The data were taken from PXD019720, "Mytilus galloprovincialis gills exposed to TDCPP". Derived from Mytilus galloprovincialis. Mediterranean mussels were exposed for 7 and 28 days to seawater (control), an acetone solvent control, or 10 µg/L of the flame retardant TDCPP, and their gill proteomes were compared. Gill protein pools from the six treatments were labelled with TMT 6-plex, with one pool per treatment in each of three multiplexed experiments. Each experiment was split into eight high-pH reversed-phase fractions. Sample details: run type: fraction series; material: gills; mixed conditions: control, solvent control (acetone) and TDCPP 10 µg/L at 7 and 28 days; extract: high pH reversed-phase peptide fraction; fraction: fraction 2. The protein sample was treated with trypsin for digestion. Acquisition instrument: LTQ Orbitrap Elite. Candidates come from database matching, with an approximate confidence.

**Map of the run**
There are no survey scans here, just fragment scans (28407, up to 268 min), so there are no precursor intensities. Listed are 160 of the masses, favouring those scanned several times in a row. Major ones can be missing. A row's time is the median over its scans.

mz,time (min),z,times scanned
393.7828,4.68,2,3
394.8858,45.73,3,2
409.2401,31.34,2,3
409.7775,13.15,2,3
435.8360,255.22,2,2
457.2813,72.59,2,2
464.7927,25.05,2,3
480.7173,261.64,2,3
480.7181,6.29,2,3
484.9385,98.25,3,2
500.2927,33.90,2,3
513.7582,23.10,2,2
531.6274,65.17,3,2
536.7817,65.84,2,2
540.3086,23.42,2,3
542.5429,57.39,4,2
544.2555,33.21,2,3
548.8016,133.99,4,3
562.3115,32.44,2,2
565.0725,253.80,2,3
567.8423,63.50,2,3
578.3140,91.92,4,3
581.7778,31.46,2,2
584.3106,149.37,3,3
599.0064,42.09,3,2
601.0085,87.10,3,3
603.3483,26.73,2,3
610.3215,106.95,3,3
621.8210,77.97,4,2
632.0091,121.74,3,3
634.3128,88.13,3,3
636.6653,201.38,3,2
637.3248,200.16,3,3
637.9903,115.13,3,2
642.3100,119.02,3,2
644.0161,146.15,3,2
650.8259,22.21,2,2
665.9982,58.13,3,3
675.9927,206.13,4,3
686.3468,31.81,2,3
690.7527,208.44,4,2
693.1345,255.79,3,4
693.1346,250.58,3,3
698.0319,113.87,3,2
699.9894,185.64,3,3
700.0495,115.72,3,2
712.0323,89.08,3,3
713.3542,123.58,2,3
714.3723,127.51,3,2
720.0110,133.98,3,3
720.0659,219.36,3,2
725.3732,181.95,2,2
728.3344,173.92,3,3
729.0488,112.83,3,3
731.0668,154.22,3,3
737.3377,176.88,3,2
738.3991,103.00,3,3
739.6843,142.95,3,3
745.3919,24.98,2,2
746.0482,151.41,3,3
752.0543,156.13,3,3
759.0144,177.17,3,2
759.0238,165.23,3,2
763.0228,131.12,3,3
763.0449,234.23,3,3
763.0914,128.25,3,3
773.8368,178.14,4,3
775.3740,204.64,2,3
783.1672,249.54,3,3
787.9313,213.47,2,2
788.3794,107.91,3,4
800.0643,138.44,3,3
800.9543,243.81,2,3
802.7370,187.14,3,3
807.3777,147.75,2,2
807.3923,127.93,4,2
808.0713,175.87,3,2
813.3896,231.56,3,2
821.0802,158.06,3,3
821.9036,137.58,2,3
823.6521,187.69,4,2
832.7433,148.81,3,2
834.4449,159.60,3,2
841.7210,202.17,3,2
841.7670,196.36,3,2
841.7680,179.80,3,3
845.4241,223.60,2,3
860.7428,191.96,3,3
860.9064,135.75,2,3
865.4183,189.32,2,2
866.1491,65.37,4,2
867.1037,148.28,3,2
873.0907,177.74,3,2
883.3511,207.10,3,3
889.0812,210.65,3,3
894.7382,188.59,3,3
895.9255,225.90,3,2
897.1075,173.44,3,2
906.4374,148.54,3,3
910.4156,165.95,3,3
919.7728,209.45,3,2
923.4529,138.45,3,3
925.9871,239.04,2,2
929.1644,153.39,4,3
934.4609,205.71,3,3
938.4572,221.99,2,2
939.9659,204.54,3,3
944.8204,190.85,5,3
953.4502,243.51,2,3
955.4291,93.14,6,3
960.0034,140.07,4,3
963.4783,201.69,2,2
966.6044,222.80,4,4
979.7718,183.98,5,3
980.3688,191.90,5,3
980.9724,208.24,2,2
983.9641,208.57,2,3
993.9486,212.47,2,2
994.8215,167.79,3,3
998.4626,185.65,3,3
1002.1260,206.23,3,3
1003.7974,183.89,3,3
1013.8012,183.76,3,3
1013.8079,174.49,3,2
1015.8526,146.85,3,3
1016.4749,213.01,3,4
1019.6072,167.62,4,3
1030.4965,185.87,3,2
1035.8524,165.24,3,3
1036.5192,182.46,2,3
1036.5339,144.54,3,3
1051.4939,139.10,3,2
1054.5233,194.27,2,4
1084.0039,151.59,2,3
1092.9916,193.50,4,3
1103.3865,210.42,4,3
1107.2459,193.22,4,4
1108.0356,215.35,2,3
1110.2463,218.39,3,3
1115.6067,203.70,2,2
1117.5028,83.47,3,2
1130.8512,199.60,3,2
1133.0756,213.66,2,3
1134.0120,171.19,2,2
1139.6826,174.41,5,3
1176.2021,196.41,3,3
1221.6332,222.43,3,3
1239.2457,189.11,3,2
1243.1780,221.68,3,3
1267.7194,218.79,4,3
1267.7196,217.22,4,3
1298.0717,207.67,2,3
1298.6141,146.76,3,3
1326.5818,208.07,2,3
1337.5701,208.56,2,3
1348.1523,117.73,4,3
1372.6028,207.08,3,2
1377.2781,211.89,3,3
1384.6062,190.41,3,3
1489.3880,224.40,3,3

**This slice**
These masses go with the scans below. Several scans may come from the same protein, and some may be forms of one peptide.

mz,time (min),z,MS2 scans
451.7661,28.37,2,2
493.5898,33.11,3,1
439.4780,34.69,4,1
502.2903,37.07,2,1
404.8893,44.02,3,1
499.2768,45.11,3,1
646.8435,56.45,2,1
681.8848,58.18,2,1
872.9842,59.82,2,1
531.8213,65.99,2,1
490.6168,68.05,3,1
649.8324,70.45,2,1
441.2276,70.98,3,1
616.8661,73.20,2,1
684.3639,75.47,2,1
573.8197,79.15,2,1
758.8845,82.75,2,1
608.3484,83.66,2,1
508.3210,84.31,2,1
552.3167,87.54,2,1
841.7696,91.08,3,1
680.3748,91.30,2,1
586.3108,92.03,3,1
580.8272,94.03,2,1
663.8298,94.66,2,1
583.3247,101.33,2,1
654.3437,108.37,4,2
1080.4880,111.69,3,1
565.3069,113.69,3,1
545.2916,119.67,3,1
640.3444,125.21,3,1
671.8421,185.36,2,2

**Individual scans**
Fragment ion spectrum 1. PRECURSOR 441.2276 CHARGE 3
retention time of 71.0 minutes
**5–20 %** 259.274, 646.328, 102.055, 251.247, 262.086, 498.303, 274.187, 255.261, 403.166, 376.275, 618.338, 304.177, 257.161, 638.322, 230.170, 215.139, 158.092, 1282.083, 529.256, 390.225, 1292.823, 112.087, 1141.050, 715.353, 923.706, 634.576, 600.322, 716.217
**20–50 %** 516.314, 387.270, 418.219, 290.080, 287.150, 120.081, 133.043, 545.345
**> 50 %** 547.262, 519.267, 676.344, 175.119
Ion assignments:
  175.119 y1
  274.187 y2
  387.270 y3
  516.314 y4
  676.344 y5
  304.177 b2
  418.219 b3
  547.262 b4
  646.328 b5
  158.092 y1-NH3
  257.161 y2-NH3
  498.303 y4-H2O
  287.150 b2-NH3
  529.256 b4-H2O
  390.225 a3
  519.267 a4
  618.338 a5
  262.086 int(C(+57.02)E-CO)
  290.080 int(C(+57.02)E)
  403.166 int(C(+57.02)EL)
  102.055 imm(E)
  112.087 imm(R-NH3)
  120.081 imm(F)
  133.043 imm(C(cam))
Best match: FRNEVC(+57.02)ELVR
Posterior probability: 99%
Protein: DUF1330 domain-containing protein (MGAL_10B028716, A0A8B6EC95)

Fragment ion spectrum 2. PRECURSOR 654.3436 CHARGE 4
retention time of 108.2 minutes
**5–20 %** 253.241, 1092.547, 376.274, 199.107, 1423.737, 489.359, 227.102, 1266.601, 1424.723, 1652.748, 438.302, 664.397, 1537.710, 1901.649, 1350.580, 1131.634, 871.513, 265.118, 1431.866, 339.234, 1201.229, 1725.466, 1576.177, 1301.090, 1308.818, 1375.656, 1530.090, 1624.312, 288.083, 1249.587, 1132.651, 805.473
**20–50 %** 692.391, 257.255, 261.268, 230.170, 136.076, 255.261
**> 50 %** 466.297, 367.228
Ion assignments:
  376.274 y1
  489.359 y2
  1131.634 y7
  1423.737 y9
  367.228 b1
  466.297 b2
  692.391 b4
  805.473 b5
  1092.547 b8
  871.513 y5-NH3
  339.234 a1
  438.302 a2
  664.397 a4
  199.107 int(PE-CO)
  227.102 int(PE)
  288.083 int(DGD)
  136.076 imm(Y)
  230.170 intact tag
Best match: (+229.16)-HVPEIDGDVYENEENRIK(+229.16)
Posterior probability: 99%
Protein: thiopurine S-methyltransferase (MGAL_10B062599, A0A8B6DL36)

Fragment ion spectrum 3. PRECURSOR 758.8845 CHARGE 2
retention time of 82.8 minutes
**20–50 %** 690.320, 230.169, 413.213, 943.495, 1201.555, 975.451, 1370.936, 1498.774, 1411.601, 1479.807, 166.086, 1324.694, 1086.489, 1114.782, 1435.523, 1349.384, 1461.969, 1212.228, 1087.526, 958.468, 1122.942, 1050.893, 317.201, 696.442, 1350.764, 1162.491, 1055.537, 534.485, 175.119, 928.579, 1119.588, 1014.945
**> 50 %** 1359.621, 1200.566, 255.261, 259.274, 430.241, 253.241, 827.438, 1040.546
Ion assignments:
  175.119 y1
  430.241 y4
  690.320 y6
  975.451 y9
  1200.566 y11
  317.201 b1
  827.438 b6
  1087.526 b8
  413.213 y4-NH3
  1086.489 y10-NH3
  230.169 intact tag
Best match: (+229.16)-SPQGIDMEPGTR
Posterior probability: 99%
Protein: Phosphoacetylglucosamine mutase (MGAL_10B002635, A0A8B6DE11)

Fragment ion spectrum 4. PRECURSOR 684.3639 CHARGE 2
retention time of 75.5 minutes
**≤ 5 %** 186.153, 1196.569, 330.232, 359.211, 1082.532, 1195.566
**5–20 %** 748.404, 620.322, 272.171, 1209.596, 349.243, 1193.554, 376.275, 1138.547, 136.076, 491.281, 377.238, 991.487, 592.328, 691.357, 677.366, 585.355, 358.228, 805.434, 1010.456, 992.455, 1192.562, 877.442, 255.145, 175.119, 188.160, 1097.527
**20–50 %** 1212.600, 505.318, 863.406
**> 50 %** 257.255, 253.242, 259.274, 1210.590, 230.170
Ion assignments:
  376.275 y1
  505.318 y2
  677.366 y4
  748.404 y5
  877.442 y6
  991.487 y7
  377.238 b1
  491.281 b2
  620.322 b3
  691.357 b4
  863.406 b6
  992.455 b7
  349.243 a1
  592.328 a3
  230.170 intact tag
Best match: (+229.16)-FNEAGDEK(+229.16)
Posterior probability: 99%
Protein: ATP synthase subunit alpha (MGAL_10B056553, A0A8B6CRC1)

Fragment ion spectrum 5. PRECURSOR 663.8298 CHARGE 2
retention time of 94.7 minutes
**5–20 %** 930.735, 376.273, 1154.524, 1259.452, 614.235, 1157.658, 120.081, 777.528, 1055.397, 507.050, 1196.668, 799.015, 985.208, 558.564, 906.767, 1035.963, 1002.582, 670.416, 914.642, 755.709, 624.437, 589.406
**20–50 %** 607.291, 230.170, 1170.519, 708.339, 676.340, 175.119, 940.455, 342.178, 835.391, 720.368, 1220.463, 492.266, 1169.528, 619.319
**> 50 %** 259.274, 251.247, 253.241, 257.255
Ion assignments:
  175.119 y1
  619.319 y5
  720.368 y6
  835.391 y7
  492.266 b2
  607.291 b3
  708.339 b4
  342.178 y3-NH3
  120.081 imm(F)
  230.170 intact tag
Best match: (+229.16)-FDDTPYPSR
Posterior probability: 98%
Protein: Uncharacterized protein (MGAL_10B058579, A0A8B6CFP2)

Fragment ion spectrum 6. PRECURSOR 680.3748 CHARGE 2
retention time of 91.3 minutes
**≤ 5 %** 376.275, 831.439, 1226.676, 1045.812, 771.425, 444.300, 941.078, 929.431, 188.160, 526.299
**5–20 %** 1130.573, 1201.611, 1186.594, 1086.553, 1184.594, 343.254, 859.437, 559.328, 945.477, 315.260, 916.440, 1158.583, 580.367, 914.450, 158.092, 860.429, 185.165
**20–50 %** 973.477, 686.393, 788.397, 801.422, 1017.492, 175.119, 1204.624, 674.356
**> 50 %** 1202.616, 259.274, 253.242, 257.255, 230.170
Ion assignments:
  175.119 y1
  686.393 y6
  801.422 y7
  916.440 y8
  1017.492 y9
  343.254 b1
  444.300 b2
  559.328 b3
  674.356 b4
  788.397 b5
  859.437 b6
  973.477 b7
  1086.553 b8
  158.092 y1-NH3
  315.260 a1
  831.439 a6
  945.477 a7
  230.170 intact tag
Best match: (+229.16)-LTDDNANLVR
Posterior probability: 99%
Protein: Uncharacterized protein (MGAL_10B076897, A0A8B6DI09)

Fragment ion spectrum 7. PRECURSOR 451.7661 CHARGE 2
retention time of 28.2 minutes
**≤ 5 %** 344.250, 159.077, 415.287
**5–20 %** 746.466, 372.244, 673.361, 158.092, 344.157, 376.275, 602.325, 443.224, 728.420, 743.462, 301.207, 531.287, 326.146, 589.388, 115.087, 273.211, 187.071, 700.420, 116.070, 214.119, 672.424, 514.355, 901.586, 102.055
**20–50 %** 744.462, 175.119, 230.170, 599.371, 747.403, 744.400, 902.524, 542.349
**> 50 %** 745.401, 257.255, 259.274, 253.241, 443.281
Ion assignments:
  175.119 y1
  531.287 y5
  602.325 y6
  301.207 b1
  372.244 b2
  443.281 b3
  542.349 b4
  599.371 b5
  728.420 b6
  158.092 y1-NH3
  344.157 y3-NH3
  443.224 y4-NH3
  273.211 a1
  344.250 a2
  415.287 a3
  514.355 a4
  700.420 a6
  902.524 parent
  102.055 imm(E)
  230.170 intact tag
Best match: (+229.16)-AAAVGER
Posterior probability: 99%
Protein: Beta-hexosaminidase (MGAL_10B046843, A0A8B6FAD1)

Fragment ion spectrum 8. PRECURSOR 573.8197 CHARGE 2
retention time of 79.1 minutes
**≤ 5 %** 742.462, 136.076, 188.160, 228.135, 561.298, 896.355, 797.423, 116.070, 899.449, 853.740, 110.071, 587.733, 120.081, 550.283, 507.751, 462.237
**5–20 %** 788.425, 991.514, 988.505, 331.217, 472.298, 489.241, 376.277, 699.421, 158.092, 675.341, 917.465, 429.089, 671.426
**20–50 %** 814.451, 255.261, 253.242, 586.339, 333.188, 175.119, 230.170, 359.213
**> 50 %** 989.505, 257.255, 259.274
Ion assignments:
  175.119 y1
  333.188 y3
  561.298 y5
  675.341 y6
  788.425 y7
  359.213 b1
  472.298 b2
  586.339 b3
  699.421 b4
  814.451 b5
  158.092 y1-NH3
  797.423 b5-NH3
  331.217 a1
  671.426 a4
  230.170 intact tag
Best match: (+229.16)-ELNIDASR
Posterior probability: 90%
Protein: Uncharacterized protein (MGAL_10B025309, A0A8B6GM70)

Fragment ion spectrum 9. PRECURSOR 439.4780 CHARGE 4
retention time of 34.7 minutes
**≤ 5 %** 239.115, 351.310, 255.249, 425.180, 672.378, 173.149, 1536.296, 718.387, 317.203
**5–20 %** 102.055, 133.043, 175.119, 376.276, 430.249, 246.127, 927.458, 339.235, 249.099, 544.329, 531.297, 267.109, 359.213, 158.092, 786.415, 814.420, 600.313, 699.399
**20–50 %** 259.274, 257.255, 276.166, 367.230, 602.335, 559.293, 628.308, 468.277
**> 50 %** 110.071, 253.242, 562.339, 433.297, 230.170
Ion assignments:
  376.276 y1
  433.297 y2
  562.339 y3
  699.399 y4
  367.230 b1
  468.277 b2
  628.308 b3
  927.458 b6
  544.329 y3-H2O
  339.235 a1
  600.313 a3
  239.115 int(EH-CO)
  249.099 int(EH-H2O)
  267.109 int(EH)
  102.055 imm(E)
  110.071 imm(H)
  133.043 imm(C(cam))
  230.170 intact tag
Best match: (+229.16)-HTC(+57.02)IADEHEGK(+229.16)
Posterior probability: 99%
Protein: Uncharacterized protein (MGAL_10B061575, A0A8B6EA84)

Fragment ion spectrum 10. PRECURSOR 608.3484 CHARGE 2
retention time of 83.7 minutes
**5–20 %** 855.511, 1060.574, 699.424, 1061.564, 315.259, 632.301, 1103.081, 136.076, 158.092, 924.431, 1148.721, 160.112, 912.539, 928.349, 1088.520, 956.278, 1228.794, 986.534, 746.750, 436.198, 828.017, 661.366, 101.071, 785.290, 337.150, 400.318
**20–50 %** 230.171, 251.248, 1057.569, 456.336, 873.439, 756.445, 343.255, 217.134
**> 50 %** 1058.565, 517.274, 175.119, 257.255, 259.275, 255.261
Ion assignments:
  175.119 y1
  517.274 y5
  632.301 y6
  873.439 y8
  343.255 b1
  456.336 b2
  699.424 b4
  756.445 b5
  855.511 b6
  158.092 y1-NH3
  315.259 a1
  101.071 imm(Q)
  230.171 intact tag
Best match: (+229.16)-IIQDGVADR
Posterior probability: 99%
Protein: Protein lin-7 homolog (MGAL_10B090733, A0A8B6GKF6)

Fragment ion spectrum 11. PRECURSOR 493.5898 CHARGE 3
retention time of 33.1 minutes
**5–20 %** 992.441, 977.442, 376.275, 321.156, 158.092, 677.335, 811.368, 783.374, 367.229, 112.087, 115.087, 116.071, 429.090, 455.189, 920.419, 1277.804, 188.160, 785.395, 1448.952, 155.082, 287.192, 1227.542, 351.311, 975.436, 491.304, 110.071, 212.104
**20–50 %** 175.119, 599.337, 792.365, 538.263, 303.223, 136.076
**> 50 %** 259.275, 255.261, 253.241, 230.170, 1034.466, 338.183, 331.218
Ion assignments:
  175.119 y1
  338.183 y2
  538.263 y4
  331.218 b1
  599.337 b5
  785.395 b7
  158.092 y1-NH3
  321.156 y2-NH3
  677.335 y5-NH3
  792.365 y6-NH3
  920.419 y8-NH3
  977.442 y9-NH3
  1034.466 y10-NH3
  303.223 a1
  155.082 int(PG)
  212.104 int(PGG)
  455.189 int(PGGGAD)
  112.087 imm(R-NH3)
  136.076 imm(Y)
  230.170 intact tag
Best match: (+229.16)-TPGGGADRAEYR
Posterior probability: 99%
Protein: Small subunit ribosomal protein S10e (MGAL_10B009147, A0A8B6F519)

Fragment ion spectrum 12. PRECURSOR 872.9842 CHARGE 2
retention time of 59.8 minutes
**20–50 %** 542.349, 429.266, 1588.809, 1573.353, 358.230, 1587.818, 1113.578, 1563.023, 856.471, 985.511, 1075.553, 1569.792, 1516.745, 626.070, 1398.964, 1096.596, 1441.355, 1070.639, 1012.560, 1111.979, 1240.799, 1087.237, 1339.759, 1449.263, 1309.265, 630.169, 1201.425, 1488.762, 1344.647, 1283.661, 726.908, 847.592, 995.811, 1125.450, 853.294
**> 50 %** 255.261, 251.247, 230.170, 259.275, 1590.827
Ion assignments:
  1075.553 y7
  358.230 b1
  429.266 b2
  542.349 b3
  856.471 b6
  985.511 b7
  1113.578 b8
  230.170 intact tag
Best match: (+229.16)-QALQGEEQQQK(+229.16)
Posterior probability: 99%
Protein: ODAD1 central coiled coil region domain-containing protein (MGAL_10B011298, A0A8B6CX54)

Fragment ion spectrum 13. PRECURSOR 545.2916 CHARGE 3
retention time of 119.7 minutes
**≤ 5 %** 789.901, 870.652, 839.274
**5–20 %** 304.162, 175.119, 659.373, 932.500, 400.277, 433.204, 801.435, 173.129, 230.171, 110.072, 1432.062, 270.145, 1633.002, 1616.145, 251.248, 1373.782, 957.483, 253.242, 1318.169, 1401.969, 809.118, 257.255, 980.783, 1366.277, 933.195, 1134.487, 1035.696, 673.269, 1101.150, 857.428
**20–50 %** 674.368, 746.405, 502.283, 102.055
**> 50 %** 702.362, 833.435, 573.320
Ion assignments:
  175.119 y1
  304.162 y2
  433.204 y3
  659.373 y5
  746.405 y6
  833.435 y7
  932.500 y8
  502.283 b3
  573.320 b4
  702.362 b5
  801.435 b6
  957.483 b8-H2O
  674.368 a5
  102.055 imm(E)
  230.171 intact tag
Best match: (+229.16)-NTGAEVSSILEER
Posterior probability: 99%
Protein: ATP synthase subunit alpha (MGAL_10B056553, A0A8B6CRC1)

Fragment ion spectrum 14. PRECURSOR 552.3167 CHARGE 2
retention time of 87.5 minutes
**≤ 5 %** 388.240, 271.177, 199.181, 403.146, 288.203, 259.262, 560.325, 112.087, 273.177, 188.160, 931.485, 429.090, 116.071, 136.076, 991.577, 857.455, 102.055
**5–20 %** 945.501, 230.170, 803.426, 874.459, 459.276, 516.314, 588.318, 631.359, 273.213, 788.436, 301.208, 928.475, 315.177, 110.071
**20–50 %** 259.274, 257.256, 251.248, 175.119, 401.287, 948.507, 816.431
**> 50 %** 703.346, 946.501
Ion assignments:
  175.119 y1
  288.203 y2
  401.287 y3
  516.314 y4
  803.426 y6
  301.208 b1
  588.318 b3
  703.346 b4
  816.431 b5
  271.177 y2-NH3
  273.213 a1
  560.325 a3
  788.436 a5
  403.146 int(TE(+57.02)D)
  112.087 imm(R-NH3)
  230.170 intact tag
Best match: (+229.16)-ATE(+57.02)DIIR
Posterior probability: 45%
Protein: Luciferin 4-monooxygenase (MGAL_10B089399, A0A8B6FHM2), if the peptide is right

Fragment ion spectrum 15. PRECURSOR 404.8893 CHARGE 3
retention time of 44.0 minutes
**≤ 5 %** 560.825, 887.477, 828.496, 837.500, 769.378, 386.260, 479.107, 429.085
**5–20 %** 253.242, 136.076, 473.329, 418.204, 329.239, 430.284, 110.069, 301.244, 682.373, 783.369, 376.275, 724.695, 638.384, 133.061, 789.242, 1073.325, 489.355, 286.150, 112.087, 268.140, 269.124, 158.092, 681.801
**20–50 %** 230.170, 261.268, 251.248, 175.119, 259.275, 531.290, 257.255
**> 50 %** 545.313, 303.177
Ion assignments:
  175.119 y1
  303.177 y2
  418.204 y3
  531.290 y4
  783.369 y6
  329.239 b1
  430.284 b2
  545.313 b3
  682.373 b4
  158.092 y1-NH3
  286.150 y2-NH3
  301.244 a1
  112.087 imm(R-NH3)
  230.170 intact tag
Best match: (+229.16)-VTDHLDQR
Posterior probability: 99%
Protein: Dynein heavy chain, axonemal (MGAL_10B071738, A0A8B6E1I1)

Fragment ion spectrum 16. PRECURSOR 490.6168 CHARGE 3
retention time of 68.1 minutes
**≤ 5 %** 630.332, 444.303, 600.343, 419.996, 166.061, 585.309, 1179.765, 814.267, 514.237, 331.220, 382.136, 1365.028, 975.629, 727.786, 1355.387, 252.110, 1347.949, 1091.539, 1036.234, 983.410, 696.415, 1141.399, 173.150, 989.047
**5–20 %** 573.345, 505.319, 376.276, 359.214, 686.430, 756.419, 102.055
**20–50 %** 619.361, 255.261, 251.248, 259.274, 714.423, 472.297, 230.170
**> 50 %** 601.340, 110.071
Ion assignments:
  376.276 y1
  505.319 y2
  619.361 y3
  756.419 y4
  359.214 b1
  472.297 b2
  601.340 b3
  714.423 b4
  696.415 b4-H2O
  331.220 a1
  444.303 a2
  573.345 a3
  686.430 a4
  252.110 int(HN)
  102.055 imm(E)
  110.071 imm(H)
  230.170 intact tag
Best match: (+229.16)-ELEIHNEK(+229.16)
Posterior probability: 99%
Protein: Trichohyalin-plectin-homology domain-containing protein (MGAL_10B032297, A0A8B6CA14)

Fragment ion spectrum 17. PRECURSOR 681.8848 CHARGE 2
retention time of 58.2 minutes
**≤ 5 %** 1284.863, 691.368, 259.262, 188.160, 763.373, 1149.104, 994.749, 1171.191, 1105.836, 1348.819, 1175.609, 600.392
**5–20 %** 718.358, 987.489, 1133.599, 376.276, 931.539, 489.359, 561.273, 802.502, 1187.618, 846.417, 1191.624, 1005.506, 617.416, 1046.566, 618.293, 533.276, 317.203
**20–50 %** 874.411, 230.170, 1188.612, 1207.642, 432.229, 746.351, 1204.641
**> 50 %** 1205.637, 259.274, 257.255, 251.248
Ion assignments:
  376.276 y1
  489.359 y2
  617.416 y3
  802.502 y5
  931.539 y6
  1046.566 y7
  317.203 b1
  432.229 b2
  561.273 b3
  618.293 b4
  746.351 b5
  874.411 b6
  987.489 b7
  600.392 y3-NH3
  533.276 a3
  718.358 a5
  846.417 a6
  230.170 intact tag
Best match: (+229.16)-SDEGQQLK(+229.16)
Posterior probability: 99%
Protein: Protein kinase domain-containing protein (MGAL_10B046898, A0A8B6HK49)

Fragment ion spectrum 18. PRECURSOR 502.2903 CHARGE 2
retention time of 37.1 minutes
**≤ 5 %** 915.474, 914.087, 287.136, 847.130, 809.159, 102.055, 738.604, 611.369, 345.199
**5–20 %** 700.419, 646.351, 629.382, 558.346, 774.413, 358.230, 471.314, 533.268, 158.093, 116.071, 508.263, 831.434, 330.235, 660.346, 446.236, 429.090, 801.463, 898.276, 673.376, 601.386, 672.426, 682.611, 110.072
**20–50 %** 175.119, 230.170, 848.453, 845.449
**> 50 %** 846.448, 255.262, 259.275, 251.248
Ion assignments:
  175.119 y1
  446.236 y4
  533.268 y5
  646.351 y6
  358.230 b1
  471.314 b2
  558.346 b3
  629.382 b4
  700.419 b5
  158.093 y1-NH3
  287.136 y2-NH3
  611.369 b4-H2O
  330.235 a1
  601.386 a4
  672.426 a5
  102.055 imm(E)
  230.170 intact tag
Best match: (+229.16)-QISAAER
Posterior probability: 99%
Protein: Leukotriene A(4) hydrolase (MGAL_10B066083, A0A8B6EJU1)

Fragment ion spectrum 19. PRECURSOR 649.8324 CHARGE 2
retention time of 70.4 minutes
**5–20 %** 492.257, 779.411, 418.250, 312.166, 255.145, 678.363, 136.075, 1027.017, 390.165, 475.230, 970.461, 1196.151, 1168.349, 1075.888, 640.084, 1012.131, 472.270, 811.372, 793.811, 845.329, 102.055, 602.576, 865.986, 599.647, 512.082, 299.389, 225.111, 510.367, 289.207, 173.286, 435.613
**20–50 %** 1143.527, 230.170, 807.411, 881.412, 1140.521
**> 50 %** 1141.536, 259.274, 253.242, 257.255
Ion assignments:
  492.257 y4
  881.412 y7
  418.250 b2
  678.363 b4
  807.411 b5
  970.461 b6
  255.145 y2-NH3
  312.166 y3-NH3
  475.230 y4-NH3
  289.207 a1
  779.411 a5
  390.165 int(PYE)
  102.055 imm(E)
  136.075 imm(Y)
  230.170 intact tag
Best match: (+229.16)-STPYEYGPR
Posterior probability: 98%
Protein: Uncharacterized protein (MGAL_10B026829, A0A8B6HMS4)

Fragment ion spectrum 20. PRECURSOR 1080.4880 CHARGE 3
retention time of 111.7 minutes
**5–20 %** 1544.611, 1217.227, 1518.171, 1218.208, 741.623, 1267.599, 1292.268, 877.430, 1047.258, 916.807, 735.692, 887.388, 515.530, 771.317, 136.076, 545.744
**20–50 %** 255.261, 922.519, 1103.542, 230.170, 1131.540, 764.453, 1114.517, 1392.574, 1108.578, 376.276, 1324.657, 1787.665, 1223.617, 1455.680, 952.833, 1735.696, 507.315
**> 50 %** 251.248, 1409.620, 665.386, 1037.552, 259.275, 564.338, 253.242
Ion assignments:
  376.276 y1
  507.315 y2
  564.338 y3
  665.386 y4
  764.453 y5
  922.519 y7
  1037.552 y8
  1108.578 y9
  1223.617 y10
  1324.657 y11
  1455.680 y12
  1131.540 b7
  1409.620 b9
  887.388 b5-NH3
  1114.517 b7-NH3
  1103.542 a7
  136.076 imm(Y)
  230.170 intact tag
Best match: (+229.16)-DRENC(+57.02)VQYDC(+57.02)QSMTDADGTVTGMK(+229.16)
Posterior probability: 99%
Protein: Uncharacterized protein (MGAL_10B061575, A0A8B6EA84)

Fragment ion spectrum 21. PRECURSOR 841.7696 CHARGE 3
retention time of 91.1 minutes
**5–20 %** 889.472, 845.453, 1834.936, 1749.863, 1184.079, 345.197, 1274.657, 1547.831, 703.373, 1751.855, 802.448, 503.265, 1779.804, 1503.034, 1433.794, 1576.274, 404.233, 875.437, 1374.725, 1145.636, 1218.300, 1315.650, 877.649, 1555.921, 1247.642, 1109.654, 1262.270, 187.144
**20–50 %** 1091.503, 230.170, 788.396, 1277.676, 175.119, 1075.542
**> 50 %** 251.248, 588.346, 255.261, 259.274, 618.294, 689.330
Ion assignments:
  175.119 y1
  588.346 y5
  703.373 y6
  802.448 y7
  889.472 y8
  1075.542 y10
  1547.831 y12
  345.197 b1
  503.265 b3
  618.294 b4
  689.330 b5
  788.396 b6
  875.437 b7
  1091.503 b9
  404.233 a2
  230.170 intact tag
Best match: (+229.16)-DSADAVSTDK(+229.16)GESVDAQTLR
Posterior probability: 99%
Protein: ODAD1 central coiled coil region domain-containing protein (MGAL_10B011298, A0A8B6CX54)

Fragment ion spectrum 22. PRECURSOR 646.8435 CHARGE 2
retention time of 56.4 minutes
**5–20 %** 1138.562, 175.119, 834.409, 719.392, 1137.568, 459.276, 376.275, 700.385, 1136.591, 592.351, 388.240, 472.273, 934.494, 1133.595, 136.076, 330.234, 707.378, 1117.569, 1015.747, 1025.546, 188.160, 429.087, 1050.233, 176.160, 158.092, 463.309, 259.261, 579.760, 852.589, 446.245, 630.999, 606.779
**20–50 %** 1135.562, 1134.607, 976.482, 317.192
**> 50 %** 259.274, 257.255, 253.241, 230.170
Ion assignments:
  175.119 y1
  317.192 y3
  834.409 y8
  388.240 b2
  459.276 b3
  719.392 b5
  158.092 y1-NH3
  136.076 imm(Y)
  230.170 intact tag
Best match: (+229.16)-SAAPYAADAAR
Posterior probability: 99%
Protein: dynamin GTPase (MGAL_10B034037, A0A8B6FL00)

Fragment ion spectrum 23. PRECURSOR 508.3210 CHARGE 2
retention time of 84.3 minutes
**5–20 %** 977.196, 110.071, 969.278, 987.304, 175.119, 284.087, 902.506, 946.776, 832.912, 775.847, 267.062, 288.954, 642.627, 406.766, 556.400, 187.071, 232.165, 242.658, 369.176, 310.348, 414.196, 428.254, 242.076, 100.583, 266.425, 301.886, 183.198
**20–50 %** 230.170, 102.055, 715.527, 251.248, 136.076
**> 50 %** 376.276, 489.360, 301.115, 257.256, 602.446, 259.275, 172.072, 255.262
Ion assignments:
  376.276 y1
  489.360 y2
  602.446 y3
  715.527 y4
  172.072 b2
  301.115 b3
  414.196 b4
  284.087 b3-NH3
  187.071 int(GE)
  102.055 imm(E)
  230.170 intact tag
Best match: NGEILIK(+229.16)
Posterior probability: 90%
Protein: Heat shock 70kDa protein 4 (MGAL_10B001456, A0A8B6HQH7)

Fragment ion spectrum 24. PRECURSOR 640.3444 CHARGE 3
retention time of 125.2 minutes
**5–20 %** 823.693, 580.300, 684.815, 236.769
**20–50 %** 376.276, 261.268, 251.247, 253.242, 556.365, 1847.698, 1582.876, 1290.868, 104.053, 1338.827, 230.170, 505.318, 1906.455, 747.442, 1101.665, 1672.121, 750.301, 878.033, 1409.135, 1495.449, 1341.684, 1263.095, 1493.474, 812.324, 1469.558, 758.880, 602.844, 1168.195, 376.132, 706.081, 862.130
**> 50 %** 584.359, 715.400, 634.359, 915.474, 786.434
Ion assignments:
  376.276 y1
  505.318 y2
  634.359 y3
  747.442 y4
  584.359 b4
  715.400 b5
  786.434 b6
  915.474 b7
  556.365 a4
  104.053 imm(M)
  230.170 intact tag
Best match: (+229.16)-APSVMAEQELEEK(+229.16)
Posterior probability: 99%
Protein: EML-like second beta-propeller domain-containing protein (MGAL_10B092170B, A0A8B6GWZ7)

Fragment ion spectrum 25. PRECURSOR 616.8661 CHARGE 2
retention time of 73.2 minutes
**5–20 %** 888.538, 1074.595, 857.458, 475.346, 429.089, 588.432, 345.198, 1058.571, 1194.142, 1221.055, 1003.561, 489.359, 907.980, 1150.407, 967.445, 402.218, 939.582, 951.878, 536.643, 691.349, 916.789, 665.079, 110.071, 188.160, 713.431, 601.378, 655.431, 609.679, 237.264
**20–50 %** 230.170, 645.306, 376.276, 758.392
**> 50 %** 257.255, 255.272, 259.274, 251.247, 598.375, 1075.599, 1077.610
Ion assignments:
  376.276 y1
  475.346 y2
  588.432 y3
  888.538 y6
  345.198 b1
  402.218 b2
  645.306 b4
  758.392 b5
  857.458 b6
  230.170 intact tag
Best match: (+229.16)-DGQDIVK(+229.16)
Posterior probability: 70%
Protein: Receptor-interacting serine/threonine-protein kinase 5 (MGAL_10B022199, A0A8B6D3Z5), if the peptide is right

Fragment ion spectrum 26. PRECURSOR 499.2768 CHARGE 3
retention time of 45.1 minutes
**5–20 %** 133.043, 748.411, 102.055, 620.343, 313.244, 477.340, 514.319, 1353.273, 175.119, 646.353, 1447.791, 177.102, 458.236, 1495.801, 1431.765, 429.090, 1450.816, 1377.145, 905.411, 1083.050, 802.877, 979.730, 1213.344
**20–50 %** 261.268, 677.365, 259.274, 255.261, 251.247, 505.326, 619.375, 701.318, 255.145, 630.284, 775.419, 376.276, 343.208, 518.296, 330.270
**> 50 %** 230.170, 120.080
Compared with scan 4, the neutral mass is about 128.10 Da heavier. Shared peaks include that scan's y1 and y4. Shifted by that mass: that scan's b2 to 619.375 (b3 here), b3 to 748.411 (b4 here).
Ion assignments:
  376.276 y1
  620.343 y3
  677.365 y4
  619.375 b3
  748.411 b4
  330.270 a1
  477.340 a2
  102.055 imm(E)
  120.080 imm(F)
  230.170 intact tag
Best match: K(+229.16)FNEAGDEK(+229.16)
Posterior probability: 80%
Other candidates: (+229.16)-KFNEAGDEK(+229.16), 15%
Protein: ATP synthase subunit alpha (MGAL_10B056553, A0A8B6CRC1)

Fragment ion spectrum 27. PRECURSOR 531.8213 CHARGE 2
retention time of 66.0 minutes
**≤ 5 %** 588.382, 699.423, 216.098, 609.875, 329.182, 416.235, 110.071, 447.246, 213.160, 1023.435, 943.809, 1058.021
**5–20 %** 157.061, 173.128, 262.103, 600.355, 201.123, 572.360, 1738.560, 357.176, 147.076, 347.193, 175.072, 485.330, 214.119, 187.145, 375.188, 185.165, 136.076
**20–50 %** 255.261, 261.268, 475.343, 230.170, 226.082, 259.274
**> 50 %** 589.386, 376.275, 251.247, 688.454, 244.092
Ion assignments:
  376.275 y1
  475.343 y2
  589.386 y3
  688.454 y4
  175.072 b2
  262.103 b3
  375.188 b4
  572.360 y3-NH3
  157.061 b2-H2O
  244.092 b3-H2O
  357.176 b4-H2O
  147.076 a2
  347.193 a4
  173.128 int(SL-CO)
  185.165 int(LV-CO)
  201.123 int(SL)
  213.160 int(LV)
  214.119 int(VN)
  230.170 intact tag
Best match: SSSLVNVK(+229.16)
Posterior probability: 99%
Protein: C-type lectin domain-containing protein (MGAL_10B070121, A0A8B6HL76)

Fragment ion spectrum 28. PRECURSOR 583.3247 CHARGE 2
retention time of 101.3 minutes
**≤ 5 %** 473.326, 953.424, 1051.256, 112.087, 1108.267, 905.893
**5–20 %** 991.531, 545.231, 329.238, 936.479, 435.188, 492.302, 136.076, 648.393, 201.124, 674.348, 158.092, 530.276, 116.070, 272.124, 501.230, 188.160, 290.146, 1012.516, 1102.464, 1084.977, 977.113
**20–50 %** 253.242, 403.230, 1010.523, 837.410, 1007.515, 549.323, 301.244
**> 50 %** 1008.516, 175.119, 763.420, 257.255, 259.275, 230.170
Ion assignments:
  175.119 y1
  290.146 y2
  403.230 y3
  674.348 y6
  837.410 y7
  329.238 b1
  492.302 b2
  549.323 b3
  648.393 b4
  763.420 b5
  991.531 b7
  158.092 y1-NH3
  501.230 y4-NH3
  301.244 a1
  272.124 int(GVD)
  435.188 int(YGVD)
  112.087 imm(R-NH3)
  136.076 imm(Y)
  230.170 intact tag
Best match: (+229.16)-VYGVDIDR
Posterior probability: 99%
Protein: Methyltransferase domain-containing protein (MGAL_10B077778, A0A8B6DHM6)

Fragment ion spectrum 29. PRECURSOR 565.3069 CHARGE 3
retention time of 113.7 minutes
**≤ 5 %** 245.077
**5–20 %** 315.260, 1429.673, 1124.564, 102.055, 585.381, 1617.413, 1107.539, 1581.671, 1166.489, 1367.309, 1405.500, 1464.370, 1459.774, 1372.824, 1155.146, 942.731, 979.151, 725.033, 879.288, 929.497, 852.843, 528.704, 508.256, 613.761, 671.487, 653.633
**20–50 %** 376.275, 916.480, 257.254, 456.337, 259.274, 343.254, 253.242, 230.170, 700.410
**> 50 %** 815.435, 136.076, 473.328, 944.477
Ion assignments:
  376.275 y1
  473.328 y2
  343.254 b1
  456.337 b2
  585.381 b3
  700.410 b4
  815.435 b5
  944.477 b6
  1107.539 b7
  315.260 a1
  916.480 a6
  245.077 int(ED)
  102.055 imm(E)
  136.076 imm(Y)
  230.170 intact tag
Best match: (+229.16)-IIEDDEYNPK(+229.16)
Posterior probability: 99%
Protein: Protein kinase domain-containing protein (MGAL_10B046898, A0A8B6HK49)

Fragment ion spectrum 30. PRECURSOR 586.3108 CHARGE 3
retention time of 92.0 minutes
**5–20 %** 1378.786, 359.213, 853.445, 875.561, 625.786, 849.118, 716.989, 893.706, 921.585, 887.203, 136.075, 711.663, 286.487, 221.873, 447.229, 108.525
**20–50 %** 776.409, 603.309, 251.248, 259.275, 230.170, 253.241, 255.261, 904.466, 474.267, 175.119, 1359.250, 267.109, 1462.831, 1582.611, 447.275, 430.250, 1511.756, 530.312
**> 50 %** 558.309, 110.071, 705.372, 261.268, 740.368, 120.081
Ion assignments:
  175.119 y1
  474.267 y4
  603.309 y5
  740.368 y6
  853.445 y7
  359.213 b1
  430.250 b2
  558.309 b3
  705.372 b4
  776.409 b5
  904.466 b6
  530.312 a3
  267.109 int(HE)
  110.071 imm(H)
  120.081 imm(F)
  230.170 intact tag
Best match: (+229.16)-EAQFAQLHEVAER
Posterior probability: 99%
Protein: Dynein heavy chain, axonemal (MGAL_10B071738, A0A8B6E1I1)

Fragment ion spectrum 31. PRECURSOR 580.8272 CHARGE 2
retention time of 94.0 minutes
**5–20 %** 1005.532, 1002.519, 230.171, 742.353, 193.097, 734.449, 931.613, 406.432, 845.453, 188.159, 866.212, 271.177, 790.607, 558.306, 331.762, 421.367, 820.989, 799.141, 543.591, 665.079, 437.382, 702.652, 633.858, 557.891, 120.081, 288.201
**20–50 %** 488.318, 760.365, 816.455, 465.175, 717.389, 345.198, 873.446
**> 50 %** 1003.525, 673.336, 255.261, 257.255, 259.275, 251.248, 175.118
Ion assignments:
  175.118 y1
  288.201 y2
  488.318 y4
  717.389 y7
  816.455 y8
  345.198 b1
  558.306 b4
  673.336 b5
  760.365 b6
  873.446 b7
  271.177 y2-NH3
  742.353 b6-H2O
  845.453 a7
  230.171 intact tag
Best match: (+229.16)-DVGGDSLLR
Posterior probability: 99%
Protein: Sema-c isoform (AM593_03973, A0A409V763)

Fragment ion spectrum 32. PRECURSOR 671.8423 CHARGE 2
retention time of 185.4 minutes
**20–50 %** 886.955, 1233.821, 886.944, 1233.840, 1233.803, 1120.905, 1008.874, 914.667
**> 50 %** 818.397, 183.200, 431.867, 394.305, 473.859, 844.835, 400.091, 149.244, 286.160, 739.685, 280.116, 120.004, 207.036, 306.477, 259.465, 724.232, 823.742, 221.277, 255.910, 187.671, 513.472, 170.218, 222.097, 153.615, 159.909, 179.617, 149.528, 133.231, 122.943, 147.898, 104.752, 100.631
Ion assignments: no ion series assigned
Best match: unknown

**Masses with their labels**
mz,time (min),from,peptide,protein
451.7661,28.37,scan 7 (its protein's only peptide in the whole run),(+229.16)-AAAVGER,Beta-hexosaminidase (A0A8B6FAD1) (rests on one peptide)
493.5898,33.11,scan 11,(+229.16)-TPGGGADRAEYR,Small subunit ribosomal protein S10e (A0A8B6F519)
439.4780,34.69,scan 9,(+229.16)-HTC(+57.02)IADEHEGK(+229.16),Uncharacterized protein (A0A8B6EA84)
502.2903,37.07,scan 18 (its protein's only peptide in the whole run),(+229.16)-QISAAER,Leukotriene A(4) hydrolase (A0A8B6EJU1) (rests on one peptide)
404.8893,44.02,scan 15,(+229.16)-VTDHLDQR,"Dynein heavy chain, axonemal (A0A8B6E1I1)"
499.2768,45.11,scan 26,K(+229.16)FNEAGDEK(+229.16) (site uncertain),ATP synthase subunit alpha (A0A8B6CRC1)
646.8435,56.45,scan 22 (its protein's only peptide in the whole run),(+229.16)-SAAPYAADAAR,dynamin GTPase (A0A8B6FL00) (rests on one peptide)
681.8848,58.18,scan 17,(+229.16)-SDEGQQLK(+229.16),Protein kinase domain-containing protein (A0A8B6HK49)
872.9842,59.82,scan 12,(+229.16)-QALQGEEQQQK(+229.16),ODAD1 central coiled coil region domain-containing protein (A0A8B6CX54)
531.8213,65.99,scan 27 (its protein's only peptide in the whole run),SSSLVNVK(+229.16),C-type lectin domain-containing protein (A0A8B6HL76) (rests on one peptide)
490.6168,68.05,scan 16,(+229.16)-ELEIHNEK(+229.16),Trichohyalin-plectin-homology domain-containing protein (A0A8B6CA14)
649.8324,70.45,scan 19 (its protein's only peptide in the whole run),(+229.16)-STPYEYGPR,Uncharacterized protein (A0A8B6HMS4) (rests on one peptide)
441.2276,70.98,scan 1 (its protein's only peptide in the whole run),FRNEVC(+57.02)ELVR,DUF1330 domain-containing protein (A0A8B6EC95) (rests on one peptide)
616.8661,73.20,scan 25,(+229.16)-DGQDIVK(+229.16) (uncertain),"Receptor-interacting serine/threonine-protein kinase 5 (A0A8B6D3Z5), if the peptide is right"
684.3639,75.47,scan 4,(+229.16)-FNEAGDEK(+229.16),ATP synthase subunit alpha (A0A8B6CRC1)
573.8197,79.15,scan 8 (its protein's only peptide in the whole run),(+229.16)-ELNIDASR,Uncharacterized protein (A0A8B6GM70) (rests on one peptide)
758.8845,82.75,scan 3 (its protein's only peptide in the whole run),(+229.16)-SPQGIDMEPGTR,Phosphoacetylglucosamine mutase (A0A8B6DE11) (rests on one peptide)
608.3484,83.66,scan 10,(+229.16)-IIQDGVADR,Protein lin-7 homolog (A0A8B6GKF6)
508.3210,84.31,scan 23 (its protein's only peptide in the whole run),NGEILIK(+229.16),Heat shock 70kDa protein 4 (A0A8B6HQH7) (rests on one peptide)
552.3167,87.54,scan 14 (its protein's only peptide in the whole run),(+229.16)-ATE(+57.02)DIIR (only a guess),"Luciferin 4-monooxygenase (A0A8B6FHM2), if the peptide is right (rests on one peptide)"
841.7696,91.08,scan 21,(+229.16)-DSADAVSTDK(+229.16)GESVDAQTLR,ODAD1 central coiled coil region domain-containing protein (A0A8B6CX54)
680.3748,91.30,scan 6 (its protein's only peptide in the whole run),(+229.16)-LTDDNANLVR,Uncharacterized protein (A0A8B6DI09) (rests on one peptide)
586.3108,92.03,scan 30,(+229.16)-EAQFAQLHEVAER,"Dynein heavy chain, axonemal (A0A8B6E1I1)"
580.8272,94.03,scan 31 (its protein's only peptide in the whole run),(+229.16)-DVGGDSLLR,Sema-c isoform (A0A409V763) (rests on one peptide)
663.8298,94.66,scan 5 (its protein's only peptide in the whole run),(+229.16)-FDDTPYPSR,Uncharacterized protein (A0A8B6CFP2) (rests on one peptide)
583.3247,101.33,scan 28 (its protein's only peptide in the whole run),(+229.16)-VYGVDIDR,Methyltransferase domain-containing protein (A0A8B6DHM6) (rests on one peptide)
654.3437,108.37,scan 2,(+229.16)-HVPEIDGDVYENEENRIK(+229.16),thiopurine S-methyltransferase (A0A8B6DL36)
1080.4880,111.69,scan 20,(+229.16)-DRENC(+57.02)VQYDC(+57.02)QSMTDADGTVTGMK(+229.16),Uncharacterized protein (A0A8B6EA84)
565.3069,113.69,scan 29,(+229.16)-IIEDDEYNPK(+229.16),Protein kinase domain-containing protein (A0A8B6HK49)
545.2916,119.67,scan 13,(+229.16)-NTGAEVSSILEER,ATP synthase subunit alpha (A0A8B6CRC1)
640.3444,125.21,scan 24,(+229.16)-APSVMAEQELEEK(+229.16),EML-like second beta-propeller domain-containing protein (A0A8B6GWZ7)
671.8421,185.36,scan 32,unknown,-

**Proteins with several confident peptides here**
- Scans 4, 13 and 26: 3 peptides of ATP synthase subunit alpha (MGAL_10B056553, A0A8B6CRC1). These scans cover residues 44-56 and 229-237 of its 551 residues.
- Scans 9 and 20: 2 peptides of Uncharacterized protein (MGAL_10B061575, A0A8B6EA84). These scans cover residues 142-165 and 202-212 of its 314 residues.
- Scans 12 and 21: 2 peptides of ODAD1 central coiled coil region domain-containing protein (MGAL_10B011298, A0A8B6CX54). These scans cover residues 138-157 and 289-299 of its 566 residues.
- Scans 15 and 30: 2 peptides of Dynein heavy chain, axonemal (MGAL_10B071738, A0A8B6E1I1). These scans cover residues 364-376 and 3767-3774 of its 4170 residues.
- Scans 17 and 29: 2 peptides of Protein kinase domain-containing protein (MGAL_10B046898, A0A8B6HK49). These scans cover residues 52-59 and 110-119 of its 233 residues.